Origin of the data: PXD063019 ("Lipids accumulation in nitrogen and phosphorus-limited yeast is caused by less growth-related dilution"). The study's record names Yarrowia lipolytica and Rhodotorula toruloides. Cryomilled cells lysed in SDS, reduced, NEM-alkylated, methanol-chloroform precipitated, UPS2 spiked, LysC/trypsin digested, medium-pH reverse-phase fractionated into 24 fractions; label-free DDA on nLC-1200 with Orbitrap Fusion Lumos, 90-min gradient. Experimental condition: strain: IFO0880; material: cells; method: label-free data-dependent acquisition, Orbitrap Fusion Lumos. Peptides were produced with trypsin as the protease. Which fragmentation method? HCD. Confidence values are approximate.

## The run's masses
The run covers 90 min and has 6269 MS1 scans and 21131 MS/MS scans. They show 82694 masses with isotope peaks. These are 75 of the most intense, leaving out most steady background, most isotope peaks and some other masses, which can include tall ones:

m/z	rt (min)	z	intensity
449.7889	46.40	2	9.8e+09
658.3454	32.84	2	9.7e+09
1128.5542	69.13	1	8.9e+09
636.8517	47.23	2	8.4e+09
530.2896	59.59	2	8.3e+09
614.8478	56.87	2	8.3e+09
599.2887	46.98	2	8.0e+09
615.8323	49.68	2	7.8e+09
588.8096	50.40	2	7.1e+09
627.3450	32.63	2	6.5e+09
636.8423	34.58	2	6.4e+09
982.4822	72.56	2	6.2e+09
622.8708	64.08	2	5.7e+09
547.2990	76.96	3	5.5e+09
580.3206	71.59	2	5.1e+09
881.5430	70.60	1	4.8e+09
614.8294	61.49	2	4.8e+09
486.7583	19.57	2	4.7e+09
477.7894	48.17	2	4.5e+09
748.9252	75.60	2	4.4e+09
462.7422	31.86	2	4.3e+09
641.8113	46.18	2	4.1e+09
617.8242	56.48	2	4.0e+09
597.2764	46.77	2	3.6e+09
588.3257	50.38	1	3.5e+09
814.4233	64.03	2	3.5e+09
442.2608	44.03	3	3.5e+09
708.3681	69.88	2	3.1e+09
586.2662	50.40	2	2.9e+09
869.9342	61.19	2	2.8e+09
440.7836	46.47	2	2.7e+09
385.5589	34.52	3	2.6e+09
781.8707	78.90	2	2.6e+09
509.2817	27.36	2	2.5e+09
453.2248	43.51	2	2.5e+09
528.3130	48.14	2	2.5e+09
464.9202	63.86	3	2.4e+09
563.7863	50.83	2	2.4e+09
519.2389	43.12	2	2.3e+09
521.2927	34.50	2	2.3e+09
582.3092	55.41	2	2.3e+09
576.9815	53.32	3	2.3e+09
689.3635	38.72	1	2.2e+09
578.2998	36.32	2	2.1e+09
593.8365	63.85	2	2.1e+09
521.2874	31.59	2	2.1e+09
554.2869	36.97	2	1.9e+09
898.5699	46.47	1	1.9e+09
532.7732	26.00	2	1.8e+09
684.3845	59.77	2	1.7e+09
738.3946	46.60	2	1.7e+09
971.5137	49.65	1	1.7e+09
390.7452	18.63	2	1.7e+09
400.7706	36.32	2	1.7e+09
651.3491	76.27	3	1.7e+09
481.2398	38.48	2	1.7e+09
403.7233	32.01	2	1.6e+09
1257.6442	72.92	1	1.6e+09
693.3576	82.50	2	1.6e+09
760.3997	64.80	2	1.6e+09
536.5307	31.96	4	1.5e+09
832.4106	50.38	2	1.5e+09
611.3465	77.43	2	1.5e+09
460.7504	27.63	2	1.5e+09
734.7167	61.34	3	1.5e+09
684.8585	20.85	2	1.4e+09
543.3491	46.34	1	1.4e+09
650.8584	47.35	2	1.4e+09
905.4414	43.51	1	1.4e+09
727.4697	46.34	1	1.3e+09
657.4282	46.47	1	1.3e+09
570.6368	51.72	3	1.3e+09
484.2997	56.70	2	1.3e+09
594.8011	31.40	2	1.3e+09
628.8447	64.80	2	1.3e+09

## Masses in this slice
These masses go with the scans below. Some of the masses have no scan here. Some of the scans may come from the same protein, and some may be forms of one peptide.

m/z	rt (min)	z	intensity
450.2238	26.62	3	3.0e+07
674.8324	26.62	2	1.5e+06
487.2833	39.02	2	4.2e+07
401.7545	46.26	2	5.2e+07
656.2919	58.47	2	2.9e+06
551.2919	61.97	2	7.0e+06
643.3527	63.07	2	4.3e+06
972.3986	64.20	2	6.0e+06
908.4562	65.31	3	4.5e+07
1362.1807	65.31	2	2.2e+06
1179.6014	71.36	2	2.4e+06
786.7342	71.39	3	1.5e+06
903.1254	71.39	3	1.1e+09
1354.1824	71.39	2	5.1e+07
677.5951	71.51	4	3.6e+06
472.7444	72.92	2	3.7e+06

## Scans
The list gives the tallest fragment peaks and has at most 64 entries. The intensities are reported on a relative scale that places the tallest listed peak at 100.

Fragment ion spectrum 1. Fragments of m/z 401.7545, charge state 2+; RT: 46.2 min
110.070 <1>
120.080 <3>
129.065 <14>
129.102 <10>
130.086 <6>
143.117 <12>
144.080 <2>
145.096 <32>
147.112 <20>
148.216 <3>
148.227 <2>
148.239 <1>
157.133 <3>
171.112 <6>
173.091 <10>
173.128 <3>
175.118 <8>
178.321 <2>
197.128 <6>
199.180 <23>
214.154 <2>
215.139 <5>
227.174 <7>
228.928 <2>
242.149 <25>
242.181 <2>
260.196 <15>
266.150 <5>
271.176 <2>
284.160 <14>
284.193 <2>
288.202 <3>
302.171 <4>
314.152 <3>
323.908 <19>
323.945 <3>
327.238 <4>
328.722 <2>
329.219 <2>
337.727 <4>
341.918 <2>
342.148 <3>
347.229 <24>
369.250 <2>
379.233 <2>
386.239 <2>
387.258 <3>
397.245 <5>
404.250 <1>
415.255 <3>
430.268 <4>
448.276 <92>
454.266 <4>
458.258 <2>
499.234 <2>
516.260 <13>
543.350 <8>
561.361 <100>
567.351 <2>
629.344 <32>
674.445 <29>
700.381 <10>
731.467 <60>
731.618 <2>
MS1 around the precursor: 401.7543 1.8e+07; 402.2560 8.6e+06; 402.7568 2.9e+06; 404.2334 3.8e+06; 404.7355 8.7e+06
Sequence: AGLITSLK
Conf.: 0.99
Peak labels:
b2 129.065
y1-H2O 129.102
y1-NH3 130.086
int GL-CO 143.117
y1 147.112
int GL 171.112
int IT-H2O 197.128
int LI-CO 199.180
a3 214.154
int IT 215.139
int LI 227.174
b3 242.149
y2 260.196
int ITS-H2O 284.160
int ITS 302.171
y6-H2O(2+) 328.722
y3-H2O 329.219
y6(2+) 337.727
y3 347.229
int LITS 415.255
y4-H2O 430.268
y4 448.276
y5-H2O 543.350
y5 561.361
y6 674.445
y7 731.467

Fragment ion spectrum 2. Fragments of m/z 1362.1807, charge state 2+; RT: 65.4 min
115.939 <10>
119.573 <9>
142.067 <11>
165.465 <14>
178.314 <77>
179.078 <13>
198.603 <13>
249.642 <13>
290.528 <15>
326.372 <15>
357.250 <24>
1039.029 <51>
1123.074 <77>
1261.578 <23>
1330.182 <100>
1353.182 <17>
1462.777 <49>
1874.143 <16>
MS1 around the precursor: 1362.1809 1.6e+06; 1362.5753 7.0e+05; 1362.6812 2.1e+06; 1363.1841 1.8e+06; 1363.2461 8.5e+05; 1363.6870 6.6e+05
Sequence: SYVEPAPM[Oxidation]PSSVPHVDELGVTSAPLK
Conf.: 0.60
Peak labels:
y3 357.250
y20(2+) 1039.029
y22(2+) 1123.074
b12 1261.578
p-CH4SO(2+) 1330.182
p-H2O(2+) 1353.182
y14 1462.777

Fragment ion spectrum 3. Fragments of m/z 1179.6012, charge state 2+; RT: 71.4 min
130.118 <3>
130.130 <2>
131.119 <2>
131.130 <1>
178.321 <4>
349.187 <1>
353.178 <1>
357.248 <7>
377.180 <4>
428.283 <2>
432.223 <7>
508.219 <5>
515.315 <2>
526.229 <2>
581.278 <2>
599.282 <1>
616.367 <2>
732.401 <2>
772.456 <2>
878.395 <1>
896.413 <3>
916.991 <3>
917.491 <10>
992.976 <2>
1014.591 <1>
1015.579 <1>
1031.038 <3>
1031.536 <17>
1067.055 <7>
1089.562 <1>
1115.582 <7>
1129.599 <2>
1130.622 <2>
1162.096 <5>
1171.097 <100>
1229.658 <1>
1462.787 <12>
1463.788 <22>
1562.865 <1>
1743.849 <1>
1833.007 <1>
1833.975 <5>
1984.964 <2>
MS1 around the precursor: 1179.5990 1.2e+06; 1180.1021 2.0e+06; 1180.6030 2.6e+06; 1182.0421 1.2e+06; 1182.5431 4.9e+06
Sequence: EPAPMPSSVPHVDELGVTSAPLK
Conf.: 0.90
Peak labels:
y3 357.248
b4-H2O 377.180
y4 428.283
b5-H2O 508.219
y5 515.315
b5 526.229
int PAPMPS 581.278
int PMPSSV 599.282
y6 616.367
y8 772.456
b9-H2O 878.395
b9 896.413
y18(2+) 916.991
y10 1014.591
y20(2+) 1031.038
y11 1129.599
p-NH3(2+) 1171.097
y14 1462.787
y18 1833.007

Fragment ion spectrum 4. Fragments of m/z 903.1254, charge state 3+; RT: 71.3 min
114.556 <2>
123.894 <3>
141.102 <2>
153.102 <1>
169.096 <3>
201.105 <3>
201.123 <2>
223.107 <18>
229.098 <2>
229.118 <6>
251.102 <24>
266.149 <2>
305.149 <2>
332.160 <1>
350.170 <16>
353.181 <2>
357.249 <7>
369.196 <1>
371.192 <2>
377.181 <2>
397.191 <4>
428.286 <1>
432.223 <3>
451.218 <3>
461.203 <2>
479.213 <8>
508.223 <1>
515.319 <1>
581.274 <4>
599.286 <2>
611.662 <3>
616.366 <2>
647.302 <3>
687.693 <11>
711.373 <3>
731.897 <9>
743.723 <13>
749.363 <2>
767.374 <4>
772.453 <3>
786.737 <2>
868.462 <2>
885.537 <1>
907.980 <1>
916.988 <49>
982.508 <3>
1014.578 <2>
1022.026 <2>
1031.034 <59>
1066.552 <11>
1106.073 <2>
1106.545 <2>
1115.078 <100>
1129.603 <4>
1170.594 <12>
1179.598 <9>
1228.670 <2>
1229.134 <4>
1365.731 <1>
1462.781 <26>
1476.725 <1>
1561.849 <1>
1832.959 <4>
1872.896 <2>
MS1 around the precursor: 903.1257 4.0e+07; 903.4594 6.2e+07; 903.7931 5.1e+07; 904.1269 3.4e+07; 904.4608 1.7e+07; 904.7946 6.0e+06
Against scan 3, this peptide measures about 349.17 Da heavier. The two peak together, so the shorter may have broken off the longer in the ion source. Recurring here: scan 3's y5, y6, y8, y10, y11, y14, y18(2+) and y20(2+).
Sequence: SYVEPAPMPSSVPHVDELGVTSAPLK
Conf.: 0.99
Peak labels:
int PA-CO 141.102
int PA 169.096
int PM-CO 201.105
int VT 201.123
a2 223.107
int PM 229.098
int VE 229.118
b2 251.102
int PAP 266.149
b3-H2O 332.160
b3 350.170
y3 357.249
int PSSV 371.192
int PAPM 397.191
y4 428.286
a4 451.218
b4-H2O 461.203
b4 479.213
y5 515.319
int PAPMPS 581.274
int PMPSSV 599.286
y6 616.366
b6 647.302
y14(2+) 731.897
y8 772.453
y23(3+) 786.737
y17(2+) 868.462
y9 885.537
y18-H2O(2+) 907.980
y18(2+) 916.988
y19(2+) 982.508
y10 1014.578
y20-H2O(2+) 1022.026
y20(2+) 1031.034
y21(2+) 1066.552
y22-H2O(2+) 1106.073
y22(2+) 1115.078
y11 1129.603
y23-H2O(2+) 1170.594
y23(2+) 1179.598
y12 1228.670
y24(2+) 1229.134
y13 1365.731
y14 1462.781
y15 1561.849
y18 1832.959

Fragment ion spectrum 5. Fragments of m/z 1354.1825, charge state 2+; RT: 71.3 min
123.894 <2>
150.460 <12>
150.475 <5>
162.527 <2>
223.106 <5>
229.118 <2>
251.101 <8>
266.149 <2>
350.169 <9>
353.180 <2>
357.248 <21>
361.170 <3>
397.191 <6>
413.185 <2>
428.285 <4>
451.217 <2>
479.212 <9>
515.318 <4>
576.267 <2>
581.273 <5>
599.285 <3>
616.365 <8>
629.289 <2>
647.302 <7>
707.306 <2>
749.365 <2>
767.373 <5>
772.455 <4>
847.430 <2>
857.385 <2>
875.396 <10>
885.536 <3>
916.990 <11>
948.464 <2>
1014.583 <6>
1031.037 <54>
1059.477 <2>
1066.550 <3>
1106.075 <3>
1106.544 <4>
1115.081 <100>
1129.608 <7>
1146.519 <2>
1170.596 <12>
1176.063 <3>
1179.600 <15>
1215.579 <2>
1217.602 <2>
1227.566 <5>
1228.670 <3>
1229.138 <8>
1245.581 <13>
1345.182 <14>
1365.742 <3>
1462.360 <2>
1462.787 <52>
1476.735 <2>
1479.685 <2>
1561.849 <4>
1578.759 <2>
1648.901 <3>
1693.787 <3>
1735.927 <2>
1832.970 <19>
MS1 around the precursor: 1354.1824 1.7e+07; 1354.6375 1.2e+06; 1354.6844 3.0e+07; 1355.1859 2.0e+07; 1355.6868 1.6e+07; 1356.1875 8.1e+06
Same neutral mass as scan 4, at another charge and at about the same time. Shared peaks include scan 4's y15, y18, y18(2+), y20(2+), y21(2+), y22(2+), y23(2+) and y24(2+).
Sequence: SYVEPAPMPSSVPHVDELGVTSAPLK
Conf.: 0.99
Peak labels:
a2 223.106
int VE 229.118
b2 251.101
int PAP 266.149
b3 350.169
y3 357.248
int PAPM 397.191
int PMPS 413.185
y4 428.285
a4 451.217
b4 479.212
y5 515.318
b5 576.267
int PAPMPS 581.273
int PMPSSV 599.285
y6 616.365
b6-H2O 629.289
b6 647.302
y8 772.455
b8-H2O 857.385
b8 875.396
y9 885.536
y18(2+) 916.990
y10 1014.583
y20(2+) 1031.037
b10 1059.477
y21(2+) 1066.550
y22-H2O(2+) 1106.075
y22(2+) 1115.081
y11 1129.608
b11 1146.519
y23-H2O(2+) 1170.596
b23(2+) 1176.063
y23(2+) 1179.600
b24-H2O(2+) 1215.579
b12-H2O 1227.566
y12 1228.670
y24(2+) 1229.138
b12 1245.581
p-H2O(2+) 1345.182
y13 1365.742
y14 1462.787
b14 1479.685
y15 1561.849
b15 1578.759
y16 1648.901
b16 1693.787
y17 1735.927
y18 1832.970

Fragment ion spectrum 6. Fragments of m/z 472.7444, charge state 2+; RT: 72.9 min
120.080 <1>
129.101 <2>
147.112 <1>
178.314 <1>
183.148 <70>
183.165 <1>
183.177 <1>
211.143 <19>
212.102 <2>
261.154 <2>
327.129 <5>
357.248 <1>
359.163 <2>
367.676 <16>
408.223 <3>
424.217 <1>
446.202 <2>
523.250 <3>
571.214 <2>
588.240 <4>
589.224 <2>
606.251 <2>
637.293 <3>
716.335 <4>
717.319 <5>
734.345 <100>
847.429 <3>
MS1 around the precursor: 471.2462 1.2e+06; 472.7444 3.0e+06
Sequence: unassigned

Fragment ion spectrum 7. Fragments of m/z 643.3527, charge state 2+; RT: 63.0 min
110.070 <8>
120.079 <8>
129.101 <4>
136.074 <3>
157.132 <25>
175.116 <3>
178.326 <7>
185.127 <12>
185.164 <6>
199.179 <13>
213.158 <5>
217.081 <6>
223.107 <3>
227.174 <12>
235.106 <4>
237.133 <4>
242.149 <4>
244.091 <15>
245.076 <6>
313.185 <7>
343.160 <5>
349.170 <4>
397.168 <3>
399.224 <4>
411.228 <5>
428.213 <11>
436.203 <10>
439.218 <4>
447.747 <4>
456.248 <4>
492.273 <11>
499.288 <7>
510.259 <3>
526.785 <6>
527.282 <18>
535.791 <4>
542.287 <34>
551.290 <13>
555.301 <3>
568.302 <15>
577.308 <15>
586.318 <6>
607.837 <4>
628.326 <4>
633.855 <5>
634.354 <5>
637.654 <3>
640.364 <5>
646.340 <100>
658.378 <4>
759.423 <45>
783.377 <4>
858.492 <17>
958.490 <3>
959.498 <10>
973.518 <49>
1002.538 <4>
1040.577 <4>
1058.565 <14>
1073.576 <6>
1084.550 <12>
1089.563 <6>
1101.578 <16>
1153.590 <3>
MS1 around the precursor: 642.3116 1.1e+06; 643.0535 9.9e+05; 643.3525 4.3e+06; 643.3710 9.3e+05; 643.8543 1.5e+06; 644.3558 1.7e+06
Sequence: ALQDVIPLSSDK
Conf.: 0.99
Peak labels:
y1-H2O 129.101
a2 157.132
b2 185.127
int VI-CO 185.164
int VI 213.158
int LQ 242.149
int QD 244.091
b3 313.185
int QDV 343.160
y3 349.170
b4 428.213
y4 436.203
int LQDV 456.248
a5 499.288
b5-NH3 510.259
b5 527.282
y10-H2O(2+) 542.287
y10(2+) 551.290
y11(2+) 607.837
y6-H2O 628.326
b6 640.364
y6 646.340
y7 759.423
y8 858.492
y9 973.518
y10-NH3 1084.550
y10 1101.578

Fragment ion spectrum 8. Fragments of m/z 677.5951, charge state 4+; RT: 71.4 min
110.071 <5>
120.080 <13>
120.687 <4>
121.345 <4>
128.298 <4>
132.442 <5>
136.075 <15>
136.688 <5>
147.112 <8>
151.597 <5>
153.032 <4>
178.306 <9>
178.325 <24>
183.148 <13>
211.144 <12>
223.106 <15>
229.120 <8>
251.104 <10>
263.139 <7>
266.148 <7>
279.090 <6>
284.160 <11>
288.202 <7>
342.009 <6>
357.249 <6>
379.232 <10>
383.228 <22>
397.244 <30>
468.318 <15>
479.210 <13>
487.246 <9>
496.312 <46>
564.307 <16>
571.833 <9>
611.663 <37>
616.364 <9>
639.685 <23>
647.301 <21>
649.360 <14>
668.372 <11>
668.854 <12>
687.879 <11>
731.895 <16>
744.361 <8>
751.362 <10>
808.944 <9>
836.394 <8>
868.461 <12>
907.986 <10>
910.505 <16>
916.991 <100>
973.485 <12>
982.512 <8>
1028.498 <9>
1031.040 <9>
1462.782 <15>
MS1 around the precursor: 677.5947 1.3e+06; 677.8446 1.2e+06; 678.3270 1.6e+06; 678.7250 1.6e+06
Same neutral mass as scan 5, at another charge and at about the same time. Recurring here: that scan's b2, b4, b6, y3, y6, y14, y18(2+) and y20(2+).
Sequence: SYVEPAPMPSSVPHVDELGVTSAPLK
Conf.: 0.90
Peak labels:
imm(H) 110.071
imm(Y) 136.075
y1 147.112
int PL-CO 183.148
int PL 211.144
a2 223.106
b2 251.104
int YV 263.139
int PAP 266.148
int SVP 284.160
y3 357.249
b4 479.210
y18(3+) 611.663
y6 616.364
b6 647.301
y14(2+) 731.895
b7 744.361
y17(2+) 868.461
y18-H2O(2+) 907.986
y18(2+) 916.991
y19(2+) 982.512
y20(2+) 1031.040
y14 1462.782

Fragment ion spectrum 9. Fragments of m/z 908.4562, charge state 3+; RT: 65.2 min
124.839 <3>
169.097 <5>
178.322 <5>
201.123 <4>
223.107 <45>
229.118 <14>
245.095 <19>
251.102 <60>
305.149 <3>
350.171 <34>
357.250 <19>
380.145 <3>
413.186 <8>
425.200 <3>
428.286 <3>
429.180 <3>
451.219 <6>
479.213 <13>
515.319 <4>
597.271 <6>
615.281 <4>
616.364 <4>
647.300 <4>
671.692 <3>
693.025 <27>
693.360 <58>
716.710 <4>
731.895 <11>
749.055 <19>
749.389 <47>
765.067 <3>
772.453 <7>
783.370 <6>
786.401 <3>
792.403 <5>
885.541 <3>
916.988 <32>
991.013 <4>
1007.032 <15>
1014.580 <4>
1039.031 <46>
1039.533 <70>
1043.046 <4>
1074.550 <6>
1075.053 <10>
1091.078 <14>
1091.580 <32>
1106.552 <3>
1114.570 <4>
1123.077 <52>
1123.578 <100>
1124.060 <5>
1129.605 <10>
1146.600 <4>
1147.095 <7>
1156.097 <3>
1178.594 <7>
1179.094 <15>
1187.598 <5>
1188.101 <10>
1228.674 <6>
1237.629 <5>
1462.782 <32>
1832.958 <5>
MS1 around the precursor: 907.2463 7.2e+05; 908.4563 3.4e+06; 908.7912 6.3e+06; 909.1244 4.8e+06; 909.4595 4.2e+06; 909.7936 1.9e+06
Against scan 4, the neutral mass is about 15.99 Da heavier. Shared peaks include scan 4's y9, y10, y11, y12, y14, y14(2+), y18 and y18(2+). Shifted by that mass, divided by the ion's charge: scan 4's y20(2+) to 1039.031, y21(2+) to 1074.550, y22(2+) to 1123.077, y23(2+) to 1187.598.
Sequence: SYVEPAPM[Oxidation]PSSVPHVDELGVTSAPLK
Conf.: 0.99
Peak labels:
int PA 169.097
int VT 201.123
a2 223.107
int VE 229.118
int PM[Oxidation] 245.095
b2 251.102
b3 350.171
y3 357.250
int PAPM[Oxidation] 413.186
y4 428.286
int PM[Oxidation]PS 429.180
a4 451.219
b4 479.213
y5 515.319
int PAPM[Oxidation]PS 597.271
int PM[Oxidation]PSSV 615.281
y6 616.364
b6 647.300
y14(2+) 731.895
y8 772.453
y9 885.541
y18(2+) 916.988
y20-CH4SO(2+) 1007.032
y10 1014.580
y20(2+) 1039.031
y20(2+) M+1 1039.533
y21(2+) 1074.550
y21(2+) M+1 1075.053
y22-CH4SO(2+) 1091.078
y22-CH4SO(2+) M+1 1091.580
y22-NH3(2+) 1114.570
y22(2+) 1123.077
y22(2+) M+1 1123.578
y11 1129.605
y23-H2O(2+) 1178.594
y23-NH3(2+) 1179.094
y23(2+) 1187.598
y23(2+) M+1 1188.101
y12 1228.674
y14 1462.782
y18 1832.958

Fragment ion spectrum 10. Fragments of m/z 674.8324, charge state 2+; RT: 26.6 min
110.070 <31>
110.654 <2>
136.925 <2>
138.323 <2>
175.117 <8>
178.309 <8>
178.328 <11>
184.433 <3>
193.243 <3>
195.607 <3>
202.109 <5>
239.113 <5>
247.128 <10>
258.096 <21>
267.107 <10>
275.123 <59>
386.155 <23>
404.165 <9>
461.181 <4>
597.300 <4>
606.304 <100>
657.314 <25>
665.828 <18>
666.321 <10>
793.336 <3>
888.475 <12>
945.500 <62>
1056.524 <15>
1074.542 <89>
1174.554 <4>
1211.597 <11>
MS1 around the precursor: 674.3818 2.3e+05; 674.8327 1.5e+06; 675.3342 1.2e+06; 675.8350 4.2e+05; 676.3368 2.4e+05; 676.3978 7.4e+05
Sequence: HHEGPDSTSILR
Conf.: 0.90
Peak labels:
imm(H) 110.070
y1 175.117
int HE-CO 239.113
a2 247.128
int HE 267.107
b2 275.123
b3-H2O 386.155
b3 404.165
b4 461.181
y11-H2O(2+) 597.300
y11(2+) 606.304
p-H2O(2+) 665.828
p-NH3(2+) 666.321
y8 888.475
y9 945.500
y10-H2O 1056.524
y10 1074.542
b11 1174.554
y11 1211.597

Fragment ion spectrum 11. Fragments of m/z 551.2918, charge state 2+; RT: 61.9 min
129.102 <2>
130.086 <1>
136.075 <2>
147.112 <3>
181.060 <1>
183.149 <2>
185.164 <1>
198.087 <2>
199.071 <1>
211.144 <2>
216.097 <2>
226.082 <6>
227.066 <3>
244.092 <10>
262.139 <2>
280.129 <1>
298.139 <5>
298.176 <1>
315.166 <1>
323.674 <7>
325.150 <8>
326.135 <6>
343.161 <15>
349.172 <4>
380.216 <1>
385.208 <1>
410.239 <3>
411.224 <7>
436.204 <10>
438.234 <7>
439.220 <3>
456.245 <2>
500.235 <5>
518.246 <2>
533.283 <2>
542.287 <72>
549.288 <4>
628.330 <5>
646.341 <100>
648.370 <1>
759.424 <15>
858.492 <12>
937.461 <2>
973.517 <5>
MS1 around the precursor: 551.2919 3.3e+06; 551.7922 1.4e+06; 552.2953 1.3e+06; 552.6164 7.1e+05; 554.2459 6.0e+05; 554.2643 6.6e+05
Against scan 7, this peptide measures about 184.12 Da lighter. The peaks in common include that scan's y3, y4, y6, y7, y8 and y9. Shifted by that mass: scan 7's b4 to 244.092 (b2 here), b5 to 343.161 (b3 here), b6 to 456.245 (b4 here).
Sequence: QDVIPLSSDK
Conf.: 0.99
Peak labels:
y1-H2O 129.102
y1-NH3 130.086
y1 147.112
int IP-CO 183.149
int IP 211.144
a2 216.097
b2-H2O 226.082
b2-NH3 227.066
b2 244.092
y2 262.139
int PLS 298.176
a3 315.166
y6(2+) 323.674
b3-H2O 325.150
b3-NH3 326.135
b3 343.161
y3 349.172
y7(2+) 380.216
int PLSS 385.208
y4 436.204
b4-H2O 438.234
b4-NH3 439.220
b4 456.245
int PLSSD 500.235
p-H2O(2+) 542.287
y5 549.288
y6-H2O 628.330
y6 646.341
b6-H2O 648.370
y7 759.424
y8 858.492
b9-H2O 937.461
y9 973.517

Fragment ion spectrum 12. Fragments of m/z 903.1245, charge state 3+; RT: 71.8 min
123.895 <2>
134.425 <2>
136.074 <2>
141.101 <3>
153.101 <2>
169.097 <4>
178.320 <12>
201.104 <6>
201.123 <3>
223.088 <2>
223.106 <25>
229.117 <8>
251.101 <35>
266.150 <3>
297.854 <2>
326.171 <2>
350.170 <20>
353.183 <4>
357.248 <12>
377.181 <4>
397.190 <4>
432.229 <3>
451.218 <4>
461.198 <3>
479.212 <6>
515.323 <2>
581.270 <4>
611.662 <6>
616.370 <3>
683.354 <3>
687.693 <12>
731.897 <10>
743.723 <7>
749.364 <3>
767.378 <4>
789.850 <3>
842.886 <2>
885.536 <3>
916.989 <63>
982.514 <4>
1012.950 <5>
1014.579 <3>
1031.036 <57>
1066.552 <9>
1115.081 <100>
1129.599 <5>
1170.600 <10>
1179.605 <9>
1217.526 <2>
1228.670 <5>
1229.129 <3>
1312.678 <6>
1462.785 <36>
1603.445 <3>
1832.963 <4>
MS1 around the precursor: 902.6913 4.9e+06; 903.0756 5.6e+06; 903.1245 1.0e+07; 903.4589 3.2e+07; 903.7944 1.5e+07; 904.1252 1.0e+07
Same neutral mass as scan 8, in a different charge state and at about the same time. The peaks in common include that scan's b4, y3, y6, y14, y14(2+), y18(2+), y19(2+) and y20(2+).
Sequence: SYVEPAPMPSSVPHVDELGVTSAPLK
Conf.: 0.99
Peak labels:
imm(Y) 136.074
int PA-CO 141.101
int PA 169.097
int VT 201.123
a2 223.106
int VE 229.117
b2 251.101
int PAP 266.150
int VEP 326.171
b3 350.170
y3 357.248
int PAPM 397.190
a4 451.218
b4-H2O 461.198
b4 479.212
y5 515.323
int PAPMPS 581.270
y6 616.370
y14(2+) 731.897
y9 885.536
y18(2+) 916.989
y19(2+) 982.514
y10 1014.579
y20(2+) 1031.036
y21(2+) 1066.552
y22(2+) 1115.081
y11 1129.599
y23-H2O(2+) 1170.600
y23(2+) 1179.605
y12 1228.670
y24(2+) 1229.129
y14 1462.785
y18 1832.963

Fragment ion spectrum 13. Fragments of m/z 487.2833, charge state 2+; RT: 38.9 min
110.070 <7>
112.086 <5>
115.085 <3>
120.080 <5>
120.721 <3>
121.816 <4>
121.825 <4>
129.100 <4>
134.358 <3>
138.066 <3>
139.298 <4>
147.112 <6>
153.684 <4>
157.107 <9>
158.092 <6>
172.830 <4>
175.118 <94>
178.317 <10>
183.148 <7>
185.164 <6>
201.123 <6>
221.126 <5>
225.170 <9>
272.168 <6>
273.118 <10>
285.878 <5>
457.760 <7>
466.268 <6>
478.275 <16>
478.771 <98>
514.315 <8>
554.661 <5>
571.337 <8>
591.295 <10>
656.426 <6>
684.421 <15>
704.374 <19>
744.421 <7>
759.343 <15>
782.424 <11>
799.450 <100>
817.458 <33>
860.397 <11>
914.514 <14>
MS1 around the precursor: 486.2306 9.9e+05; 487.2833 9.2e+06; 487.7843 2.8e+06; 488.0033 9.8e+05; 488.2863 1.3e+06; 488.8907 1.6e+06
Sequence: RIIMGLDR
Conf.: 0.99
Peak labels:
imm(R-NH3) 112.086
y1-H2O 157.107
y1-NH3 158.092
y1 175.118
y2-NH3 273.118
p-H2O(2+) 478.275
p-NH3(2+) 478.771
b4 514.315
b5 571.337
y5 591.295
a6 656.426
b6 684.421
y6 704.374
b7-NH3 782.424
b7 799.450
y7 817.458

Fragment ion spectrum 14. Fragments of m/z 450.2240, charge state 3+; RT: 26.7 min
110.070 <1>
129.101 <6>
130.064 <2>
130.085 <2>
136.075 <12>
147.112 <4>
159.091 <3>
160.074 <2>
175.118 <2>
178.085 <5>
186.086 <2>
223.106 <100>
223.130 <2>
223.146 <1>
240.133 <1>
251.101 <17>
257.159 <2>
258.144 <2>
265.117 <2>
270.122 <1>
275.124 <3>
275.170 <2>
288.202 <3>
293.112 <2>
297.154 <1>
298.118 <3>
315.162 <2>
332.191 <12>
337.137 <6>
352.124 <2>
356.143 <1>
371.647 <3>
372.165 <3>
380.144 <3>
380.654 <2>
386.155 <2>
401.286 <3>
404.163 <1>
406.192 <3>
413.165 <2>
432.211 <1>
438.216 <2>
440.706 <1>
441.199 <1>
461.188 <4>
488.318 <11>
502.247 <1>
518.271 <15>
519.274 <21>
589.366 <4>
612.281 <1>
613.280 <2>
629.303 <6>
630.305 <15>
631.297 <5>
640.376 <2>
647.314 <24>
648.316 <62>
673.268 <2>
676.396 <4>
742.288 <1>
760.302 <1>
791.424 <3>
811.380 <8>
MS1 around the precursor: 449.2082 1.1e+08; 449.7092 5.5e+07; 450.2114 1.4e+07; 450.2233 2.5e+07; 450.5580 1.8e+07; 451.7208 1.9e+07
Same neutral mass as scan 10, in a different charge state and at about the same time. The peaks in common include that scan's b2, b3, b4 and y1.
Sequence: HHEGPDSTSILR
Conf.: 0.90
Peak labels:
imm(H) 110.070
y1 175.118
b2 275.124
y2 288.202
b6(2+) 337.137
b7-H2O(2+) 371.647
b7(2+) 380.654
b3-H2O 386.155
y3 401.286
b3 404.163
b4 461.188
y4 488.318
y5 589.366
b6 673.268
y6 676.396
b7-H2O 742.288
b7 760.302
y7 791.424
Probable second peptide in the scan: SYEWGQK/2 at m/z 449.21, with y1 147.112, b2 251.101, y2 275.170, y3 332.191, b3 380.144, y4 518.271, y5 647.314

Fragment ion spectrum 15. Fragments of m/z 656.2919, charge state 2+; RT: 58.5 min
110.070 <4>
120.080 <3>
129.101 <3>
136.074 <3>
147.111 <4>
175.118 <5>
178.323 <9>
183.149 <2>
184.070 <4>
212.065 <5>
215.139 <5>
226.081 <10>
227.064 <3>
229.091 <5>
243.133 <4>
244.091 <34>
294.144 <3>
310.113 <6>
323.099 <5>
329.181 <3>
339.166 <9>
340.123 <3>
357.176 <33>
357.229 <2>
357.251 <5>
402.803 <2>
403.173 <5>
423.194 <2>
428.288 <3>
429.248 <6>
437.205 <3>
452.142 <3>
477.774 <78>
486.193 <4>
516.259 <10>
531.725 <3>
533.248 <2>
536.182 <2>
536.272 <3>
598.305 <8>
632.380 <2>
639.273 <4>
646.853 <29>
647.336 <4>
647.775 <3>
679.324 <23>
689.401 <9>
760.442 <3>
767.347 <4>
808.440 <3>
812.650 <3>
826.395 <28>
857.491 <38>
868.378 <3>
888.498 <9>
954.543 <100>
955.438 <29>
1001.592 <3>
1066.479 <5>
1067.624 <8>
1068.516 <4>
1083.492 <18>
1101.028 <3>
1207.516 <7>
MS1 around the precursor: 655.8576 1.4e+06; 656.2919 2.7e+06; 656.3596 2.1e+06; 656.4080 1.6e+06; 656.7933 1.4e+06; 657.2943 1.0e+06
Sequence: NNQEFYLC[Nethylmaleimide]R
Conf.: 0.99
Peak labels:
imm(F) 120.080
imm(Y) 136.074
y1 175.118
b2-NH3 212.065
b2 229.091
b3-NH3 340.123
y2 403.173
b4 486.193
y3 516.259
y7-H2O(2+) 533.248
p-NH3(2+) 647.775
y4 679.324
y5 826.395
y6 955.438
y7-NH3 1066.479
y7 1083.492

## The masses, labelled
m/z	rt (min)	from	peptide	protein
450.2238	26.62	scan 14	HHEGPDSTSILR	Fe2OG dioxygenase domain-containing protein (A0A0K3C8V4)
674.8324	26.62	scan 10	HHEGPDSTSILR	Fe2OG dioxygenase domain-containing protein (A0A0K3C8V4)
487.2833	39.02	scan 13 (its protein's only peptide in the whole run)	RIIMGLDR	Nuclear cap-binding protein subunit 2 (A0A061AWJ9) (rests on one peptide)
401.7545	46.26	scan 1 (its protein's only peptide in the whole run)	AGLITSLK	Spb1 C-terminal domain-domain containing protein (A0A2T0AAY0) (rests on one peptide)
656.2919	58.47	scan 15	NNQEFYLC[Nethylmaleimide]R	NADH-ubiquinone oxidoreductase (A0A061AH69)
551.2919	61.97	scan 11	QDVIPLSSDK	Large ribosomal subunit protein mL44 (A0A0K3CD55)
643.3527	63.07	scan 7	ALQDVIPLSSDK	Large ribosomal subunit protein mL44 (A0A0K3CD55)
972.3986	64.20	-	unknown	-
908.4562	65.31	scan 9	SYVEPAPM[Oxidation]PSSVPHVDELGVTSAPLK	NADH-ubiquinone oxidoreductase (A0A061AH69)
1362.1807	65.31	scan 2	SYVEPAPM[Oxidation]PSSVPHVDELGVTSAPLK (uncertain)	NADH-ubiquinone oxidoreductase (A0A061AH69), if the peptide is right
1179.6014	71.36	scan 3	EPAPMPSSVPHVDELGVTSAPLK	NADH-ubiquinone oxidoreductase (A0A061AH69)
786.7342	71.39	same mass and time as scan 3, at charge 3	EPAPMPSSVPHVDELGVTSAPLK	NADH-ubiquinone oxidoreductase (A0A061AH69)
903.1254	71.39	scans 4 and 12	SYVEPAPMPSSVPHVDELGVTSAPLK	NADH-ubiquinone oxidoreductase (A0A061AH69)
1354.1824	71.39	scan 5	SYVEPAPMPSSVPHVDELGVTSAPLK	NADH-ubiquinone oxidoreductase (A0A061AH69)
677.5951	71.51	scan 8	SYVEPAPMPSSVPHVDELGVTSAPLK	NADH-ubiquinone oxidoreductase (A0A061AH69)
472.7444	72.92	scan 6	unknown	-

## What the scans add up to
- Scans 3, 4, 5, 8, 9, 12 and 15: 3 peptides of NADH-ubiquinone oxidoreductase (AAT19DRAFT_15947, A0A061AH69). These scans cover residues 13-38 and 104-112 of its 155 residues. Scan 2 may belong here too.
- Scans 7 and 11: 2 peptides of Large ribosomal subunit protein mL44 (FGENESH: predicted gene_4.149, A0A0K3CD55). These scans cover residues 183-194 of its 510 residues.